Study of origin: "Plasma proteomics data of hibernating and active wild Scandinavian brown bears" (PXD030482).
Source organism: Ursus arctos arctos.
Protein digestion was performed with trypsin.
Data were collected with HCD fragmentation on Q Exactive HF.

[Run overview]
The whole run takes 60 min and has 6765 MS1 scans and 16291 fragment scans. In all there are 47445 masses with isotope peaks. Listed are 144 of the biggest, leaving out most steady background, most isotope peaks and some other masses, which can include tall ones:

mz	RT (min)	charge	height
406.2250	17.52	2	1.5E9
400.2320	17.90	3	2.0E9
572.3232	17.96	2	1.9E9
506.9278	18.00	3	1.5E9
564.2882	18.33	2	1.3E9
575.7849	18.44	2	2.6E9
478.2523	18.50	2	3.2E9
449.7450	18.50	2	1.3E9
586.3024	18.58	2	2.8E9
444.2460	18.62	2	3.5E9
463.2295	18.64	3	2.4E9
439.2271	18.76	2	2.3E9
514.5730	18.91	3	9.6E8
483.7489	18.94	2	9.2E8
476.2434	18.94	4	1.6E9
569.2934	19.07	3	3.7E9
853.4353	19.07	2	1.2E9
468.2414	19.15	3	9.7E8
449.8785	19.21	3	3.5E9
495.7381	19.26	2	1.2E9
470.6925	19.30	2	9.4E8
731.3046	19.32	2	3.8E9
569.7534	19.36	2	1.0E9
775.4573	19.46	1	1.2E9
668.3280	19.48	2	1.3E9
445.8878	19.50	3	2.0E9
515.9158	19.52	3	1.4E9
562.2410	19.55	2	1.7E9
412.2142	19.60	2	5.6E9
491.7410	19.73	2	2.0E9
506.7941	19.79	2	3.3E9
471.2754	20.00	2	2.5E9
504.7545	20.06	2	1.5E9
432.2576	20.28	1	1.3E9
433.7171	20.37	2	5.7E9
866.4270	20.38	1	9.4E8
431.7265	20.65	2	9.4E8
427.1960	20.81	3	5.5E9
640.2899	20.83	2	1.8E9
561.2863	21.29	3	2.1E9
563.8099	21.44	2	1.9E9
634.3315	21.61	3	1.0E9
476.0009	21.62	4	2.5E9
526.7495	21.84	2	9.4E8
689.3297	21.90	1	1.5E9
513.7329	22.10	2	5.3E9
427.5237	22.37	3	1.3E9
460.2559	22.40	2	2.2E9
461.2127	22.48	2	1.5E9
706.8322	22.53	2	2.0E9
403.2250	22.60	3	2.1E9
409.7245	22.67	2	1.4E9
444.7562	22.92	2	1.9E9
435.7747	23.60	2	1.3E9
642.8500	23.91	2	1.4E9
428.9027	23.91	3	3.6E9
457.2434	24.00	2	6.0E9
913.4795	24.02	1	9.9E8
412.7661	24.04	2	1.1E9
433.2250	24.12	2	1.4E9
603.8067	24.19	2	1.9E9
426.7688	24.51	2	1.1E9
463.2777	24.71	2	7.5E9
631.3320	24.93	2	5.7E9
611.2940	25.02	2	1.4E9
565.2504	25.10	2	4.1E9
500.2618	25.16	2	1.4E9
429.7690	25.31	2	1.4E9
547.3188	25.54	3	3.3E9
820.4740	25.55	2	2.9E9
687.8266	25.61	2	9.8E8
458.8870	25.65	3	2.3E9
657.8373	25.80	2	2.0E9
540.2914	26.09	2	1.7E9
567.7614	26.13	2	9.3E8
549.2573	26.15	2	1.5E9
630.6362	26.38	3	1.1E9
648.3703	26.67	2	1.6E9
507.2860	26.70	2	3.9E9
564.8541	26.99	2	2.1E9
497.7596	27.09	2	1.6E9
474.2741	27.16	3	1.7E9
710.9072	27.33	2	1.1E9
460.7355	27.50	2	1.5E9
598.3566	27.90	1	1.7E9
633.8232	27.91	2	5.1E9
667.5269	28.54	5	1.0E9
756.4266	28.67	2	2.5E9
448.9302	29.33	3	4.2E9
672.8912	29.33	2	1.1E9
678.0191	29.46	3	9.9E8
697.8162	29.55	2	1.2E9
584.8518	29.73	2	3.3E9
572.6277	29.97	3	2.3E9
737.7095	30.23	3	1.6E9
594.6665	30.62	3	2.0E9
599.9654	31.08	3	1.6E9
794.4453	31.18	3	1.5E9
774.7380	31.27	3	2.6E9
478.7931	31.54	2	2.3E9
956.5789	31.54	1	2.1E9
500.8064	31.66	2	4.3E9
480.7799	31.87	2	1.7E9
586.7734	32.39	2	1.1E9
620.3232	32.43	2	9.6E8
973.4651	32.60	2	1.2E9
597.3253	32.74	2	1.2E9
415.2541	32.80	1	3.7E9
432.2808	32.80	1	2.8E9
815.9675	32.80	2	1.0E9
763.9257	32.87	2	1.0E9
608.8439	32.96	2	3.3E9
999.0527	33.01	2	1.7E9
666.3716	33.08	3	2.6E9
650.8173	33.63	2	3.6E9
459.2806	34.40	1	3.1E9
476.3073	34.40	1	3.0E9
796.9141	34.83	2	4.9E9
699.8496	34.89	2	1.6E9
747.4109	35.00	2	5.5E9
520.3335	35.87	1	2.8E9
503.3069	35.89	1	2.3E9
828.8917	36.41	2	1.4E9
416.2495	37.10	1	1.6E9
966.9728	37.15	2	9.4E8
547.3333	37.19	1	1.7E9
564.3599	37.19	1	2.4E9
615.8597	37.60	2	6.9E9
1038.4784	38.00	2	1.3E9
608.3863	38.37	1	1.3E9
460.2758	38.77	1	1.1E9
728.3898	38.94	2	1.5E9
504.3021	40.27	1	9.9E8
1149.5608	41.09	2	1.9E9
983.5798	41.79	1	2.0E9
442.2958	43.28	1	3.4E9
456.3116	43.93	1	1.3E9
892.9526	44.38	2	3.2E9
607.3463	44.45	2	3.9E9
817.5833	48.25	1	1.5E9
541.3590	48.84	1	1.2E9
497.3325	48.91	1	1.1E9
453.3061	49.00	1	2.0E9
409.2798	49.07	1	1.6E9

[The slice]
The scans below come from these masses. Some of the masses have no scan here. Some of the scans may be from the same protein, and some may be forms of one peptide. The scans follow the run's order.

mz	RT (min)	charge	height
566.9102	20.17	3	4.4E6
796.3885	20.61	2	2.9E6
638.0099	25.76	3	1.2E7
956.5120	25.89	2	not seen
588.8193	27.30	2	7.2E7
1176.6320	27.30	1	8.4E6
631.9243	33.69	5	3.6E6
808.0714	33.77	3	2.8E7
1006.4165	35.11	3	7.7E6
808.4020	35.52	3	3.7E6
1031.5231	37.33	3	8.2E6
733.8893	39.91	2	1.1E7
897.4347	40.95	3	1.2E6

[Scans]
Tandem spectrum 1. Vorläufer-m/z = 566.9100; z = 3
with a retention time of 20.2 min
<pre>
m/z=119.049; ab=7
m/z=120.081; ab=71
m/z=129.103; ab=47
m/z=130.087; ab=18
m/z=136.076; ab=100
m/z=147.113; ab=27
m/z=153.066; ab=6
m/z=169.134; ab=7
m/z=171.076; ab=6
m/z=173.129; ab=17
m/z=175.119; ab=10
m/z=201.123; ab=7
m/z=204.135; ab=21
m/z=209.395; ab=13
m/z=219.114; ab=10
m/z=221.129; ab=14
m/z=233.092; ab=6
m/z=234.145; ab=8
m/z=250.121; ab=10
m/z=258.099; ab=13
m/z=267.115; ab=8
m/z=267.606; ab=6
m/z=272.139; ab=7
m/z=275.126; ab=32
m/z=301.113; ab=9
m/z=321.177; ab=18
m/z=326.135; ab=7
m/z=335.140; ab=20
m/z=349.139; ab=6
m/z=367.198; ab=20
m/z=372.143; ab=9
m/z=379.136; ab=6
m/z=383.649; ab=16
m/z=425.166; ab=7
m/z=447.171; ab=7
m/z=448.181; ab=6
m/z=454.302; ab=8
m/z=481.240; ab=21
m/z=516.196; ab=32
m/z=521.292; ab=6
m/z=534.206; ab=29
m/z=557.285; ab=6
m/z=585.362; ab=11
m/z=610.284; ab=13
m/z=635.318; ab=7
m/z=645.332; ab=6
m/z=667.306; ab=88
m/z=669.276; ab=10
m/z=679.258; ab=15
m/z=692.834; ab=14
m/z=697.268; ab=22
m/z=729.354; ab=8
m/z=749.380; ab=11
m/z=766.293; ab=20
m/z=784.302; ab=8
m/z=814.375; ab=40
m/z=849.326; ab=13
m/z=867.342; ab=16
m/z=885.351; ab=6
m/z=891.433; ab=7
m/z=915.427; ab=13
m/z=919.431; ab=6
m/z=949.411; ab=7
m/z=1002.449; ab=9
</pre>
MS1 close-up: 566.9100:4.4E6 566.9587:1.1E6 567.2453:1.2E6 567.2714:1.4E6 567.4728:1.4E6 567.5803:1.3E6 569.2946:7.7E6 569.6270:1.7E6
Possible identities:
1. HHDGSYSTFGENYGK [0.99]
Protein: Alpha-2-macroglobulin (LOC103669158, A0A384CLK6, Ursus maritimus)
Matched peaks:
120.081 imm(F)
129.103 y1-H2O+
130.087 y1-NH3+
136.076 imm(Y)
147.113 y1+
204.135 y2+
267.606 b5++
275.126 b2+
301.113 internal GEN
349.139 b6++
367.198 y3+
372.143 b3-H2O+
383.649 b7-H2O++
447.171 b4+
448.181 internal FGEN
481.240 y4+
516.196 b5-H2O+
534.206 b5+
610.284 y5+
667.306 y6+
669.276 a6+
679.258 b6-H2O+
697.268 b6+
766.293 b7-H2O+
784.302 b7+
814.375 y7+
867.342 b8-H2O+
885.351 b8+
915.427 y8+
1002.449 y9+

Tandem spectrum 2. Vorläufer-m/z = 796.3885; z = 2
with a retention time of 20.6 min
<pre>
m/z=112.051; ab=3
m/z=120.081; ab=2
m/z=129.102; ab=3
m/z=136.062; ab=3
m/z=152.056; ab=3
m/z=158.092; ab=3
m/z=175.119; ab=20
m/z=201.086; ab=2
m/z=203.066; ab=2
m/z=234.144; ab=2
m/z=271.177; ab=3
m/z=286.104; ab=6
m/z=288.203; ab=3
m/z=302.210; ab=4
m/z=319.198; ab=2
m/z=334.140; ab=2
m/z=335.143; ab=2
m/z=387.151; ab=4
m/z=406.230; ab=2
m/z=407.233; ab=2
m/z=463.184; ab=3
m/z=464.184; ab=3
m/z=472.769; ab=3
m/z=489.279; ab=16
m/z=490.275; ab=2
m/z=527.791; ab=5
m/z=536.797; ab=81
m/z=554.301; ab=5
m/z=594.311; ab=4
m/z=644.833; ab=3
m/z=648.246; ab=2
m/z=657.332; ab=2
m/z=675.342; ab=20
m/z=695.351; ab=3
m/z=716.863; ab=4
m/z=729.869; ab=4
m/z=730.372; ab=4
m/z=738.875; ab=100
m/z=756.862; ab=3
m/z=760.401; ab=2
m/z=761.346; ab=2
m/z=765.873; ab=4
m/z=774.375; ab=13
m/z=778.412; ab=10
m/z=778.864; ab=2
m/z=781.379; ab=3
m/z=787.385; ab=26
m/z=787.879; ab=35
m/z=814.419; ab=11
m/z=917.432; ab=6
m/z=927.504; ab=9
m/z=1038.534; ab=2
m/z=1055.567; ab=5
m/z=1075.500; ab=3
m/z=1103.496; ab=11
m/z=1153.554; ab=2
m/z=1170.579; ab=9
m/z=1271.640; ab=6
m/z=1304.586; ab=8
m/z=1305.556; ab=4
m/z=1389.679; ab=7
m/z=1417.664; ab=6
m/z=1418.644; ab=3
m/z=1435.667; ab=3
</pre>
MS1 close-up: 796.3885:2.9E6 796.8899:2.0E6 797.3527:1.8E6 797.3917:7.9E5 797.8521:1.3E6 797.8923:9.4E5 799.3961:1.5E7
Possible identities:
1. DSTTDQLRGESNLR [0.75]
2. anything else [0.25]
Matched peaks:
158.092 y1-NH3+
175.119 y1+
203.066 b2+
271.177 y2-NH3+
286.104 b3-H2O+
288.203 y2+
387.151 b4-H2O+
472.769 y8++
489.279 y4+
527.791 y9-H2O++
536.797 y9++
594.311 y10++
644.833 y11++
648.246 b6+
657.332 y6-H2O+
675.342 y6+
695.351 y12++
729.869 y13-H2O++
730.372 y13-H2O++ 13C
738.875 y13++
787.385 p-H2O++
787.879 p-NH3++
814.419 y7-NH3+
917.432 b8+
927.504 y8-NH3+
1055.567 y9-NH3+
1075.500 a10+
1103.496 b10+
1170.579 y10-NH3+
1271.640 y11-NH3+
1304.586 b12+
1417.664 b13+

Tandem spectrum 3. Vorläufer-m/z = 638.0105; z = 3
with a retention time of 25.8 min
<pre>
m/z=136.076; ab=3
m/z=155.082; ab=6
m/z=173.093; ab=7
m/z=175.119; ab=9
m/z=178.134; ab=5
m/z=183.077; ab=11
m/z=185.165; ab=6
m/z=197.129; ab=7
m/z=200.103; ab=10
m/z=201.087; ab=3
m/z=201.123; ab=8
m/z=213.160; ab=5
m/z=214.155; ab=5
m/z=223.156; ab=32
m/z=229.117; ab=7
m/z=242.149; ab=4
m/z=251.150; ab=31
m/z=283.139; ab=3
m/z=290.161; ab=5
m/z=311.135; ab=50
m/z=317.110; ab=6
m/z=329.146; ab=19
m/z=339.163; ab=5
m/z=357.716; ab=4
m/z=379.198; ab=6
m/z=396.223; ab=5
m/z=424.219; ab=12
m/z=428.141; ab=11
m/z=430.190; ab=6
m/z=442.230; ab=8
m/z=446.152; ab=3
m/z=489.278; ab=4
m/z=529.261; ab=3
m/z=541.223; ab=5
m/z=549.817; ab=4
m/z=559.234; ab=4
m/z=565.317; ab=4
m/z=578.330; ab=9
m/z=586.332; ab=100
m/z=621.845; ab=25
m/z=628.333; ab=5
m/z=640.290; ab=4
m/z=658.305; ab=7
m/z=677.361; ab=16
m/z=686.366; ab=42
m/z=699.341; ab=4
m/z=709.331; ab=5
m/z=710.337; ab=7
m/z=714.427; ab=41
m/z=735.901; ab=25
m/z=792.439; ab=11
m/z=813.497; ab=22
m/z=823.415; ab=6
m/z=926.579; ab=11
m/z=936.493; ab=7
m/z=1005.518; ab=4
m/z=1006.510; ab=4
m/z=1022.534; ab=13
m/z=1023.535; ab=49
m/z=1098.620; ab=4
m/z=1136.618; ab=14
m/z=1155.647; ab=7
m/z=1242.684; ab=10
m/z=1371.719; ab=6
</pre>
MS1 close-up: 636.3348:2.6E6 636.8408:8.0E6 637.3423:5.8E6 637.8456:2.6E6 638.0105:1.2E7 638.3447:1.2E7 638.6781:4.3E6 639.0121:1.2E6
Possible identities:
1. EVQLAESGGDLVKPGGSLR [0.75]
2. anything else [0.25]
Matched peaks:
155.082 internal PG
173.093 internal AE-CO
175.119 y1+
183.077 internal AE-H2O
185.165 internal LV-CO
201.087 internal AE
201.123 a2+
213.160 internal LV
214.155 internal QL-CO
229.117 b2+
242.149 internal QL
317.110 internal SGGD
339.163 b3-H2O+
357.716 y7++
442.230 internal QLAE
489.278 y5+
549.817 y11++
578.330 y12++
586.332 y6+
621.845 y13++
677.361 y14-H2O++
686.366 y14++
714.427 y7+
813.497 y8+
926.579 y9+
1098.620 y11+
1155.647 y12+
1242.684 y13+
1371.719 y14+

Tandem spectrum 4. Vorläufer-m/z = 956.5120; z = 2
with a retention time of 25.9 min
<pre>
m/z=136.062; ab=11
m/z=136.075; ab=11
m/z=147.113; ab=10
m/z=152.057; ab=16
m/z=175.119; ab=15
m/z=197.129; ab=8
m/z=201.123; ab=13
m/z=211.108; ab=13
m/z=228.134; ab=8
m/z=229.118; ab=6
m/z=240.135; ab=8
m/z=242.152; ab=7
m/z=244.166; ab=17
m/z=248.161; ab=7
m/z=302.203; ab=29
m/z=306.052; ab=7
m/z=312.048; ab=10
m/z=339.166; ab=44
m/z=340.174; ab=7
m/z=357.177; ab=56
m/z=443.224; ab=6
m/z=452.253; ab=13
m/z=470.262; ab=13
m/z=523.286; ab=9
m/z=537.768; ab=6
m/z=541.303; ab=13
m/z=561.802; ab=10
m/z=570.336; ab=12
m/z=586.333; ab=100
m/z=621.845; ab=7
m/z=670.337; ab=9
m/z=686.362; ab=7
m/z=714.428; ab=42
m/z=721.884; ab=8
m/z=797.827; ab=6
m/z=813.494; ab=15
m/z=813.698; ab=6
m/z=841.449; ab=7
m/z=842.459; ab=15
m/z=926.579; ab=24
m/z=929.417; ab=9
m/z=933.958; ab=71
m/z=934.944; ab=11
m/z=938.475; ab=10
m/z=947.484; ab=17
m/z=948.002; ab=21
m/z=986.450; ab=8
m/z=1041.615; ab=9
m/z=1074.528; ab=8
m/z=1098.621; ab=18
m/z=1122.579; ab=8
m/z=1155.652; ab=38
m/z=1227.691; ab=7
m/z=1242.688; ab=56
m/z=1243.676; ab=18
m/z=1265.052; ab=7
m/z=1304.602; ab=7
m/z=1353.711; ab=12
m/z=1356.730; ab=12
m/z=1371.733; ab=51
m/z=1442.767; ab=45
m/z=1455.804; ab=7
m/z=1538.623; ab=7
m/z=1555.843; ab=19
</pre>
Possible identities:
1. EVQLAESGGDLVKPGGSLR [0.75]
2. anything else [0.25]
Matched peaks:
175.119 y1+
201.123 a2+
211.108 b2-H2O+
228.134 internal VQ
229.118 b2+
242.152 internal QL
339.166 b3-H2O+
357.177 b3+
452.253 b4-H2O+
470.262 b4+
523.286 b5-H2O+
541.303 b5+
586.333 y6+
621.845 y13++
670.337 b6+
686.362 y14++
714.428 y7+
721.884 y15++
813.494 y8+
842.459 y17++
926.579 y9+
948.002 p-NH3++
986.450 b10+
1041.615 y10+
1098.621 y11+
1155.652 y12+
1242.688 y13+
1353.711 y14-H2O+
1371.733 y14+
1442.767 y15+
1555.843 y16+

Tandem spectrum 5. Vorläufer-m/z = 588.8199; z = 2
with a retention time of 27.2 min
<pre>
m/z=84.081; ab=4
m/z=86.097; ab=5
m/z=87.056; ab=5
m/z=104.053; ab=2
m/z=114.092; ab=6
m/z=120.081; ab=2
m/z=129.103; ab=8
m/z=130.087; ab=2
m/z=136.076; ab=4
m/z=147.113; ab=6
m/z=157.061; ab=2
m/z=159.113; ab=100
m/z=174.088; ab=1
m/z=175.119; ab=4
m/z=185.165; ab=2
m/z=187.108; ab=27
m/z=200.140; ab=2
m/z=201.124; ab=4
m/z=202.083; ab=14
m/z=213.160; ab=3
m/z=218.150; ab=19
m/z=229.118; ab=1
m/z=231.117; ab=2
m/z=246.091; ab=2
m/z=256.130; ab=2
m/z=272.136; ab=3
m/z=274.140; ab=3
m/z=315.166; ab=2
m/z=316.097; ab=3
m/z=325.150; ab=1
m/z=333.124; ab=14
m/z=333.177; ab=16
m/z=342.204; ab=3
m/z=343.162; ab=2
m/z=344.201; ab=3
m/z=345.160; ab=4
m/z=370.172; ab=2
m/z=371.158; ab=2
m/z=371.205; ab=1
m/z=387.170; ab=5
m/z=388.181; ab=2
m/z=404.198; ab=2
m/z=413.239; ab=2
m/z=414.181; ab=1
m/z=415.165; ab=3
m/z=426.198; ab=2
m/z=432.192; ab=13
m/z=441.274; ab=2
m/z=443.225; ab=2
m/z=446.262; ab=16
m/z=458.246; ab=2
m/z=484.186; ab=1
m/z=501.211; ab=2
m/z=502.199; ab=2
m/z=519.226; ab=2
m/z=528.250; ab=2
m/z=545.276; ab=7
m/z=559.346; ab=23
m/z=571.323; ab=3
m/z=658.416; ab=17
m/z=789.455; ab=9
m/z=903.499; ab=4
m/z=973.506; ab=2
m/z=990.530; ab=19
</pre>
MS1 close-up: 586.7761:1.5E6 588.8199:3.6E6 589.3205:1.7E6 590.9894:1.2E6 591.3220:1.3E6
Possible identities:
1. SVSNMVIIDAK [0.99]
Protein: Alpha-2-macroglobulin (LOC103669158, A0A384CLK6, Ursus maritimus)
Matched peaks:
84.081 imm(K-NH3)
86.097 imm(L/I)
87.056 imm(N)
104.053 imm(M)
129.103 y1-H2O+
130.087 y1-NH3+
147.113 y1+
159.113 a2+
174.088 internal SN-CO
185.165 internal VI-CO
187.108 b2+
200.140 y2-H2O+
201.124 y2-NH3+
202.083 internal SN
213.160 internal VI
218.150 y2+
229.118 internal ID
231.117 internal MV
246.091 internal NM
256.130 b3-H2O+
274.140 b3+
315.166 y3-H2O+
333.124 internal SNM
333.177 y3+
342.204 internal IID
344.201 internal MVI
345.160 internal NMV
370.172 b4-H2O+
371.158 b4-NH3+
388.181 b4+
413.239 internal IIDA
432.192 internal VSNM
441.274 internal VIID
446.262 y4+
458.246 internal NMVI
501.211 b5-H2O+
502.199 b5-NH3+
519.226 b5+
559.346 y5+
658.416 y6+
789.455 y7+
903.499 y8+
973.506 y9-NH3+
990.530 y9+

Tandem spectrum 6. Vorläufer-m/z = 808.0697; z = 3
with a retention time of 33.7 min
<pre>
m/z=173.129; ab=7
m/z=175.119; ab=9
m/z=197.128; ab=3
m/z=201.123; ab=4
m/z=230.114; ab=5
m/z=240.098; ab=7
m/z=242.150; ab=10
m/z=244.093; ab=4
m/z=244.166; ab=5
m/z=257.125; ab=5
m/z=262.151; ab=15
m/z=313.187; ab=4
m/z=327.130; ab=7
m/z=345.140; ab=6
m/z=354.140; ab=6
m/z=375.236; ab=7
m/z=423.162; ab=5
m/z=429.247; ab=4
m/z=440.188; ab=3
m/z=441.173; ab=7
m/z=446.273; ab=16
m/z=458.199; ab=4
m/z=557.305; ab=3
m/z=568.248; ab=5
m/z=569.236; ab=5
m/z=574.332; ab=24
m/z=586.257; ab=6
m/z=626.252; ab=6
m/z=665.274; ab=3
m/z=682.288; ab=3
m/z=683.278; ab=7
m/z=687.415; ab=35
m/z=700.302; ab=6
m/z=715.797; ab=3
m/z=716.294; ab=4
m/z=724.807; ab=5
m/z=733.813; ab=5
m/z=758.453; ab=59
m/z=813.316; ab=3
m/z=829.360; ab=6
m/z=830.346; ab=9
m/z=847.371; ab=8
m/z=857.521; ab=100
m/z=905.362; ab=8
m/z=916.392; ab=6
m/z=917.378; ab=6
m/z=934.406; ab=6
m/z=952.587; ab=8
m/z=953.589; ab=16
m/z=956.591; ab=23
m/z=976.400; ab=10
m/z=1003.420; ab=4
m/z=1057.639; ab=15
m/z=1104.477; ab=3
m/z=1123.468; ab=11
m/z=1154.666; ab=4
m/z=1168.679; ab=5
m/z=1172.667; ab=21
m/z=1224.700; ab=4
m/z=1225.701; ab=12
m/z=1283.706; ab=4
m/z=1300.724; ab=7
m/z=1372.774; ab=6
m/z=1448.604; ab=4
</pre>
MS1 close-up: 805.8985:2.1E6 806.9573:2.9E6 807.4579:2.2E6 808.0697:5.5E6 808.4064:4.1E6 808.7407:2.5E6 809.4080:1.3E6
Possible identities:
1. QQNSQGGFSSTQDTVVALQALSR [0.99]
Protein: Alpha-2-macroglobulin (LOC103669158, A0A384CLK6, Ursus maritimus)
Matched peaks:
173.129 internal TV-CO
175.119 y1+
201.123 internal TV
230.114 internal TQ
240.098 b2-NH3+
242.150 internal LQ
244.093 internal QD
257.125 b2+
262.151 y2+
313.187 internal ALQ
327.130 internal TQD-H2O
345.140 internal TQD
354.140 b3-NH3+
375.236 y3+
429.247 y4-NH3+
440.188 b4-H2O+
441.173 b4-NH3+
446.273 y4+
458.199 b4+
557.305 y5-NH3+
568.248 b5-H2O+
569.236 b5-NH3+
574.332 y5+
586.257 b5+
626.252 b6-NH3+
682.288 b7-H2O+
683.278 b7-NH3+
687.415 y6+
700.302 b7+
758.453 y7+
829.360 b8-H2O+
830.346 b8-NH3+
847.371 b8+
857.521 y8+
916.392 b9-H2O+
917.378 b9-NH3+
934.406 b9+
956.591 y9+
1003.420 b10-H2O+
1057.639 y10+
1104.477 b11-H2O+
1172.667 y11+
1283.706 y12-NH3+
1300.724 y12+
1448.604 b14-H2O+

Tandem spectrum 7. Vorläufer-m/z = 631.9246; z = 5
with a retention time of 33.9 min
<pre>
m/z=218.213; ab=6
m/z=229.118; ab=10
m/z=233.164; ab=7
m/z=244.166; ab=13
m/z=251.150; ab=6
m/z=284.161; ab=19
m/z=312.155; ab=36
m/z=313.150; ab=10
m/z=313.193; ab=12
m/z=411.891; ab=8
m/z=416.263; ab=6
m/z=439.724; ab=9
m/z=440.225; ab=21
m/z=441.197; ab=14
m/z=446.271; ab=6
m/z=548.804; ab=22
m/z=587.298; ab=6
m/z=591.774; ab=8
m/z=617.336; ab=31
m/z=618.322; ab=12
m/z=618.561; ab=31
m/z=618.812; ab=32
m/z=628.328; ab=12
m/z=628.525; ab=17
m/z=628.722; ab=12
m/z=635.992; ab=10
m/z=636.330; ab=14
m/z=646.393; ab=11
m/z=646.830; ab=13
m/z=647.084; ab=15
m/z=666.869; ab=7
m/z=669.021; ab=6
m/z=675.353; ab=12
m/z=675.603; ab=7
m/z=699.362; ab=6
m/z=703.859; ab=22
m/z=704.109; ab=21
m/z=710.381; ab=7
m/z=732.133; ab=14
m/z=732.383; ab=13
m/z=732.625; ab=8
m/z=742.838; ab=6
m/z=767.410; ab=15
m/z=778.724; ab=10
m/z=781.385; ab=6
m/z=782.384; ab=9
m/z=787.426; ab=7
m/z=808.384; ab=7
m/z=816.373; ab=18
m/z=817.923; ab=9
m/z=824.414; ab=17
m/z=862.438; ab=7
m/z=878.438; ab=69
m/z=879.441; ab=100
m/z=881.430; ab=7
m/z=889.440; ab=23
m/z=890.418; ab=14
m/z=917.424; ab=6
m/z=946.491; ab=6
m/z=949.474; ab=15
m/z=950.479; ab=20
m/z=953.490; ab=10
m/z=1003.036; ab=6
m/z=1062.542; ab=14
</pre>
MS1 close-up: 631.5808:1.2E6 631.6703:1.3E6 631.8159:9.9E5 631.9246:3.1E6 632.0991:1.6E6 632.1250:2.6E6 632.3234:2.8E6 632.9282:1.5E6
Possible identities:
1. ETLDLLHEEAVKEDNSVHWERPQKPR [0.90]
Protein: Alpha-2-macroglobulin (LOC103669158, A0A384CLK6, Ursus maritimus)
Matched peaks:
313.193 y5++
411.891 y9+++
441.197 b4-H2O+
548.804 y8++
617.336 y9++
628.328 p-H2O^5
628.525 p-NH3^5
628.722 p-NH3^5 13C
635.992 y15+++
636.330 y15+++ 13C
666.869 y10++
669.021 y16+++
710.381 y11++
767.410 y12++
778.724 y19+++
824.414 y20+++
889.440 y14++
953.490 y15++
1003.036 y16++

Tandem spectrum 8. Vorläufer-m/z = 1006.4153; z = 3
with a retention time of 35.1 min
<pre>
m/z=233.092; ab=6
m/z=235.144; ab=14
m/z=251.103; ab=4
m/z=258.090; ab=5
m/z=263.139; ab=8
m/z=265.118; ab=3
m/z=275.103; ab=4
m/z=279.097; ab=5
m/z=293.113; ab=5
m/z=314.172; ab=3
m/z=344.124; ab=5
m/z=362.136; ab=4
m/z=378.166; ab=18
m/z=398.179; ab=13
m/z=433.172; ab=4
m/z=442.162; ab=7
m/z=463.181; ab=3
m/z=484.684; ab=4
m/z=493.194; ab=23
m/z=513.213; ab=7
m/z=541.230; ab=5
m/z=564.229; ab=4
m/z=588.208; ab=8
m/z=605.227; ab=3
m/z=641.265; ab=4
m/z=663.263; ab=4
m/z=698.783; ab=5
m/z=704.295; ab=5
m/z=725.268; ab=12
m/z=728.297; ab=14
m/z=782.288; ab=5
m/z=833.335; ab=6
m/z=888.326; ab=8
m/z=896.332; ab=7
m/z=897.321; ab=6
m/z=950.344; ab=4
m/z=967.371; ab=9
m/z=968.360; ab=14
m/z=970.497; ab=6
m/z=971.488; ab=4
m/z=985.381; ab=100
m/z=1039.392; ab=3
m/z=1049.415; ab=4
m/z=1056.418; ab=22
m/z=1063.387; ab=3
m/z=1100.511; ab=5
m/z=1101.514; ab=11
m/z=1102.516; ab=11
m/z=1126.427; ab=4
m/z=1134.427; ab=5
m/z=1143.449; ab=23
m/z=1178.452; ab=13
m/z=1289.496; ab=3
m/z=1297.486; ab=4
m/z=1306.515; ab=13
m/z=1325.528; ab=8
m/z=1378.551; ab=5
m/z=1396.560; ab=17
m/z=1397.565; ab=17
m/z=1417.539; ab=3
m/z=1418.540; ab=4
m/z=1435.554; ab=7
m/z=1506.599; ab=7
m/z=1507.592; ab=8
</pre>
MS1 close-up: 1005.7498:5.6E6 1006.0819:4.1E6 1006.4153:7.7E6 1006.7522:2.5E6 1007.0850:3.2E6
Possible identities:
1. VYDYYETDEFAIAEYSAPC[Carbamidomethyl]SQDHGNA with an M+2 precursor [0.99]
Protein: Alpha-2-macroglobulin (LOC103669158, A0A384CLK6, Ursus maritimus)
Matched peaks:
233.092 internal YS-H2O
235.144 a2+
251.103 internal YS
258.090 internal PC[Carbamidomethyl]
263.139 b2+
265.118 internal YE-CO
275.103 internal YE-H2O
279.097 internal YD
293.113 internal YE
314.172 internal IAE
378.166 b3+
398.179 y4+
442.162 internal YDY
463.181 internal DEFA
484.684 y9-NH3++
493.194 y9++
541.230 b4+
588.208 internal PC[Carbamidomethyl]SQD
605.227 internal YDYY
641.265 y6+
704.295 b5+
725.268 internal PC[Carbamidomethyl]SQDH
728.297 y7+
833.335 b6+
888.326 y8+
967.371 y9-H2O+
968.360 y9-NH3+
985.381 y9+
1039.392 y10-NH3+
1049.415 b8+
1056.418 y10+
1126.427 y11-NH3+
1143.449 y11+
1178.452 b9+
1289.496 y12-NH3+
1306.515 y12+
1325.528 b10+
1378.551 b11-H2O+
1396.560 b11+
1397.565 b24-H2O++
1417.539 y13-H2O+
1418.540 y13-NH3+
1435.554 y13+
1506.599 y14+
1507.592 y14+ 13C

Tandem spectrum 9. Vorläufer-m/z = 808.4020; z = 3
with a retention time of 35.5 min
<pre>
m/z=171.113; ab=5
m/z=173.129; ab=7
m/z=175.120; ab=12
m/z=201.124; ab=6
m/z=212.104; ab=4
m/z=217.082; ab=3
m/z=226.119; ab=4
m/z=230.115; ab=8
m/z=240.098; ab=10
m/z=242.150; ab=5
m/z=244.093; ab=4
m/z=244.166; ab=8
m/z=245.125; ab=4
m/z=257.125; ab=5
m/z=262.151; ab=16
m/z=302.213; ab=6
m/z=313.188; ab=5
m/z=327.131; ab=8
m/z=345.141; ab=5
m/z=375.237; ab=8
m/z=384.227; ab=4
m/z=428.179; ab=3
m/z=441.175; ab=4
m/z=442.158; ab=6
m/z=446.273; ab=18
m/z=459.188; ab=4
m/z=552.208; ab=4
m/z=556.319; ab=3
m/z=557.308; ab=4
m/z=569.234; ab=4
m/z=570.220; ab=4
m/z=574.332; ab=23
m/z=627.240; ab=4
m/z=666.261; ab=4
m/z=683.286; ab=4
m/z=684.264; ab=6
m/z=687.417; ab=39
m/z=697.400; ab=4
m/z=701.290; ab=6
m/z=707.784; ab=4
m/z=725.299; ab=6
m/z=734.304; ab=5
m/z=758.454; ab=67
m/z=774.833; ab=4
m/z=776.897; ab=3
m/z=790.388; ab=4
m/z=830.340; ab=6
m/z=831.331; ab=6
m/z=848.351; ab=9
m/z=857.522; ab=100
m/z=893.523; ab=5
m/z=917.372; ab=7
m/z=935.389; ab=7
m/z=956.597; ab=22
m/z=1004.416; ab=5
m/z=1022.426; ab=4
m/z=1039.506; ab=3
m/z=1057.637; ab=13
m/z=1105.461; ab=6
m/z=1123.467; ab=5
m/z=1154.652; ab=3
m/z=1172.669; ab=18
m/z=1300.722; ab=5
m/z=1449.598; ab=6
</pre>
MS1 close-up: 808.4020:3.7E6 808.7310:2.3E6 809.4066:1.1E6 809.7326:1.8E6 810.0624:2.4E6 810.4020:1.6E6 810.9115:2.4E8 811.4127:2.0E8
Relative to scan 6, this peptide measures about 1.00 Da heavier. Shared peaks include scan 6's y5+, y6+, y7+, y8+, y9+, y10+, y11+ and y12+. Shifted by that mass: that scan's b4+ to 459.188, b7+ to 701.290, b8+ to 848.351, b9+ to 935.389.
Possible identities:
1. QQN[Deamidated]SQGGFSSTQDTVVALQALSR [0.95]
Protein: Alpha-2-macroglobulin (LOC103669158, A0A384CLK6, Ursus maritimus)
Matched peaks:
171.113 internal VA
173.129 internal TV-CO
175.120 y1+
201.124 internal TV
212.104 internal TQ-H2O
217.082 internal DT
230.115 internal TQ
240.098 b2-NH3+
242.150 internal LQ
244.093 internal QN[Deamidated]
245.125 y2-NH3+
257.125 b2+
262.151 y2+
313.188 internal ALQ
327.131 internal TQD-H2O
345.141 internal TQD
375.237 y3+
384.227 internal ALQA
441.175 b4-H2O+
442.158 b4-NH3+
446.273 y4+
459.188 b4+
556.319 y5-H2O+
557.308 y5-NH3+
569.234 b5-H2O+
570.220 b5-NH3+
574.332 y5+
627.240 b6-NH3+
684.264 b7-NH3+
687.417 y6+
701.290 b7+
758.454 y7+
830.340 b8-H2O+
831.331 b8-NH3+
848.351 b8+
857.522 y8+
917.372 b9-H2O+
935.389 b9+
956.597 y9+
1004.416 b10-H2O+
1022.426 b10+
1057.637 y10+
1105.461 b11-H2O+
1123.467 b11+
1154.652 y11-H2O+
1172.669 y11+
1300.722 y12+
1449.598 b14-H2O+

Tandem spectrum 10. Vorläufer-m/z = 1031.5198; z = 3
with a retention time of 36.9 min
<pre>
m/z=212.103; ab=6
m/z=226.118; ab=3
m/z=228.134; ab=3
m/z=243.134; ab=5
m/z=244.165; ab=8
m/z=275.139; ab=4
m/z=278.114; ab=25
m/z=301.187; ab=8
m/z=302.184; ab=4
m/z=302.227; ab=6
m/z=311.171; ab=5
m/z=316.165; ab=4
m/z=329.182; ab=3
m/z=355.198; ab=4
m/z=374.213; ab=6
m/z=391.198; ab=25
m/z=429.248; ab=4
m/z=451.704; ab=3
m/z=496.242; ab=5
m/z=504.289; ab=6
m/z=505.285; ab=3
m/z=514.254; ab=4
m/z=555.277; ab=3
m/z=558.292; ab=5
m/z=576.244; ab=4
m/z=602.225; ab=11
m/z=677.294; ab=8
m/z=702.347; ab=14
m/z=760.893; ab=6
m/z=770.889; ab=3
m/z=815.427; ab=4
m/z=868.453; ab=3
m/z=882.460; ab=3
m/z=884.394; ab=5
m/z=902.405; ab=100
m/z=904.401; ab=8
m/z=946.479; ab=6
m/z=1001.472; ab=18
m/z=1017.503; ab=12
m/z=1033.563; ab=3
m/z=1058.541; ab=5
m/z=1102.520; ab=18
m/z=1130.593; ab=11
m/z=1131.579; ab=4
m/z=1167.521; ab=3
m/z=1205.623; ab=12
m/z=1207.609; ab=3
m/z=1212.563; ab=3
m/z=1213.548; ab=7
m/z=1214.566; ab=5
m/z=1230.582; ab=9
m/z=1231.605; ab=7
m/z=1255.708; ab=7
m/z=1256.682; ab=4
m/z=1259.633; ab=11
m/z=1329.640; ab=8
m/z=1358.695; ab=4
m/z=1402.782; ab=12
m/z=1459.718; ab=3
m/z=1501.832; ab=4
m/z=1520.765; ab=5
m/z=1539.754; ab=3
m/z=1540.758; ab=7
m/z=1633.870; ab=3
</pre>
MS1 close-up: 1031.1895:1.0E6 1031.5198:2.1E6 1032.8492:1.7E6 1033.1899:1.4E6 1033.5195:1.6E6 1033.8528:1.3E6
Possible identities:
1. YNILPEKAEFPFALEVQTVPQTC[Carbamidomethyl]DGPK with an M+1 precursor [0.90]
Protein: Alpha-2-macroglobulin (LOC103669158, A0A384CLK6, Ursus maritimus)
Matched peaks:
226.118 internal PQ
228.134 internal NI
243.134 internal LE
244.165 y2+
278.114 b2+
301.187 y3+
311.171 internal EKA-H2O
316.165 internal PFA
329.182 internal EKA
355.198 internal PEK
391.198 b3+
429.248 internal PFAL
451.704 y8++
504.289 b4+
555.277 internal PEKAE
558.292 internal PFALE
576.244 y5+
602.225 internal PQTC[Carbamidomethyl]D
677.294 y6+
702.347 internal PEKAEF
760.893 b13++
884.394 y8-H2O+
902.405 y8+
1001.472 y9+
1017.503 y18++
1058.541 b9+
1102.520 y10+
1205.623 b10+
1212.563 y11-H2O+
1213.548 y11-NH3+
1230.582 y11+
1329.640 y12+
1520.765 b13+
1633.870 b14+

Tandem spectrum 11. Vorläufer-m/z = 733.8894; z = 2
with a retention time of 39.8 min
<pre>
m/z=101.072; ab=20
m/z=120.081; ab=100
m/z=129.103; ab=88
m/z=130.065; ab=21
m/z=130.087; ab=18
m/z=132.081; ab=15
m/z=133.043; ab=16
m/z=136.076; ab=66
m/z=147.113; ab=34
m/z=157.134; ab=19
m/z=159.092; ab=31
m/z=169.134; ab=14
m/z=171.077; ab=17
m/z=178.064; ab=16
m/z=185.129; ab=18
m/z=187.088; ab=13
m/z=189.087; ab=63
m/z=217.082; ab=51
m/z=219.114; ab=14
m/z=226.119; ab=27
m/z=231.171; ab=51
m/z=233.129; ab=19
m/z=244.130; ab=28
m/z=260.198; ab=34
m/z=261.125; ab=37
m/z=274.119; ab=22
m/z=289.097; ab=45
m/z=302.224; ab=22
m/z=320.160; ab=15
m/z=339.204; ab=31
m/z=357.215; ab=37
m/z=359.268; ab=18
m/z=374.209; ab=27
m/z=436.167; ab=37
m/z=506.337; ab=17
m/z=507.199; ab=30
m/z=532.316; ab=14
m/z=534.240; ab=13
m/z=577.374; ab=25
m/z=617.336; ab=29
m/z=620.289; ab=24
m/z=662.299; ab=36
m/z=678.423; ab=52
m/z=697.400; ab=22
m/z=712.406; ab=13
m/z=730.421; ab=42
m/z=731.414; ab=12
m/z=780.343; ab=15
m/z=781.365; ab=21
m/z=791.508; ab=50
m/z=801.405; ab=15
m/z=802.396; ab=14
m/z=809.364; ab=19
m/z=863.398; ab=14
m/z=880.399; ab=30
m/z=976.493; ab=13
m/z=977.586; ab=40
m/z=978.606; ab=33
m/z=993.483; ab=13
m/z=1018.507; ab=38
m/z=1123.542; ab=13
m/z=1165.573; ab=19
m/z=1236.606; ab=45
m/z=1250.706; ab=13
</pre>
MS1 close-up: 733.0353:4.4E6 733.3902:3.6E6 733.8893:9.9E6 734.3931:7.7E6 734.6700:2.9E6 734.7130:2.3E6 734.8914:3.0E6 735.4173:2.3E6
Possible identities:
1. DKLPYIC[Carbamidomethyl]QFAIV [0.99]
Protein: Tetranectin (CLEC3B, A0A384D5Y5, Ursus maritimus)
Matched peaks:
101.072 imm(Q)
120.081 imm(F)
133.043 imm(C(cam))
136.076 imm(Y)
226.119 b2-H2O+
231.171 y2+
244.130 b2+
339.204 b3-H2O+
357.215 b3+
374.209 internal LPY
436.167 internal C[Carbamidomethyl]QF
534.240 internal PYIC[Carbamidomethyl]
617.336 b5+
662.299 internal PYIC[Carbamidomethyl]Q
712.406 b6-H2O+
730.421 b6+
809.364 internal PYIC[Carbamidomethyl]QF
1018.507 b8+
1165.573 b9+
1236.606 b10+

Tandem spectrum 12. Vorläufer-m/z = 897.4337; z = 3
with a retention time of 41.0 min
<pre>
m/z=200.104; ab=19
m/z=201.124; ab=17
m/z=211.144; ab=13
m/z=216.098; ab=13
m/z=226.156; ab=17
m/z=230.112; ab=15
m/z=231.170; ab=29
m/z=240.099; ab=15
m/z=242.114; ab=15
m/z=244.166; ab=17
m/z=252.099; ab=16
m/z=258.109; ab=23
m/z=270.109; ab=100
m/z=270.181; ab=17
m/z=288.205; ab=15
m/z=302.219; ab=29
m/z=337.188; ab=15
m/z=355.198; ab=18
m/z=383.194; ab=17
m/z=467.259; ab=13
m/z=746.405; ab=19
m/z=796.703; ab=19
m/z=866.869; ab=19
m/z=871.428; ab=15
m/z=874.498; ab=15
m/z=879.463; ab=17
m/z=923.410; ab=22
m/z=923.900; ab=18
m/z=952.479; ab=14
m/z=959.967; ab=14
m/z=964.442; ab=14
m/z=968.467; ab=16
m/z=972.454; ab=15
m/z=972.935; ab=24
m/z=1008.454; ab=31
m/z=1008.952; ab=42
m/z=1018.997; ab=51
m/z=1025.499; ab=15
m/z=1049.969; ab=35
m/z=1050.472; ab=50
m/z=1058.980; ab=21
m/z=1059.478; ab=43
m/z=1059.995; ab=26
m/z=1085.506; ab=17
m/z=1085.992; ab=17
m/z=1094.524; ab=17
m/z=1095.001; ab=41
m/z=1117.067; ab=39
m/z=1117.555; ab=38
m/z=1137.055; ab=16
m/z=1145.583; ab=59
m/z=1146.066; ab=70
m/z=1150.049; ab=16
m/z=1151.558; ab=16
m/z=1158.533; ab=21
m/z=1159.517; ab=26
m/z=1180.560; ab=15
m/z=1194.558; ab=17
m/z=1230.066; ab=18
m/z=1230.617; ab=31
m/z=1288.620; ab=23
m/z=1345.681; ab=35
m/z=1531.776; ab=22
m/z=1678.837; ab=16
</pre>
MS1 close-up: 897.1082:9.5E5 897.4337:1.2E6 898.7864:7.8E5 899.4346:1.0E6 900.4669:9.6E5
Possible identities: not identified

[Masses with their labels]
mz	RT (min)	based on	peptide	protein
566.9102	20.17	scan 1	HHDGSYSTFGENYGK	Alpha-2-macroglobulin (A0A384CLK6)
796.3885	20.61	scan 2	DSTTDQLRGESNLR (uncertain)	-
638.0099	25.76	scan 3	EVQLAESGGDLVKPGGSLR (uncertain)	-
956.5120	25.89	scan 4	EVQLAESGGDLVKPGGSLR (uncertain)	-
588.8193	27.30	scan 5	SVSNMVIIDAK	Alpha-2-macroglobulin (A0A384CLK6)
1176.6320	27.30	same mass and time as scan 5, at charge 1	SVSNMVIIDAK	Alpha-2-macroglobulin (A0A384CLK6)
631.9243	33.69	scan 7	ETLDLLHEEAVKEDNSVHWERPQKPR	Alpha-2-macroglobulin (A0A384CLK6)
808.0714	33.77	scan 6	QQNSQGGFSSTQDTVVALQALSR	Alpha-2-macroglobulin (A0A384CLK6)
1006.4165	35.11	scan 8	VYDYYETDEFAIAEYSAPC[Carbamidomethyl]SQDHGNA with an M+2 precursor	Alpha-2-macroglobulin (A0A384CLK6)
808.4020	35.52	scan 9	QQN[Deamidated]SQGGFSSTQDTVVALQALSR	Alpha-2-macroglobulin (A0A384CLK6)
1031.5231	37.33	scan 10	YNILPEKAEFPFALEVQTVPQTC[Carbamidomethyl]DGPK with an M+1 precursor	Alpha-2-macroglobulin (A0A384CLK6)
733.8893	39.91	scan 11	DKLPYIC[Carbamidomethyl]QFAIV	CLEC3B
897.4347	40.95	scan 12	no label	-

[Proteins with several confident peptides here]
- Scans 1, 5, 6, 7, 8, 9 and 10: 6 peptides of Alpha-2-macroglobulin (LOC103669158, A0A384CLK6, Ursus maritimus). These scans cover residues 1046-1060, 1191-1216, 1267-1289, 1356-1382, 1400-1410 and 1475-1500 of its 1500 residues.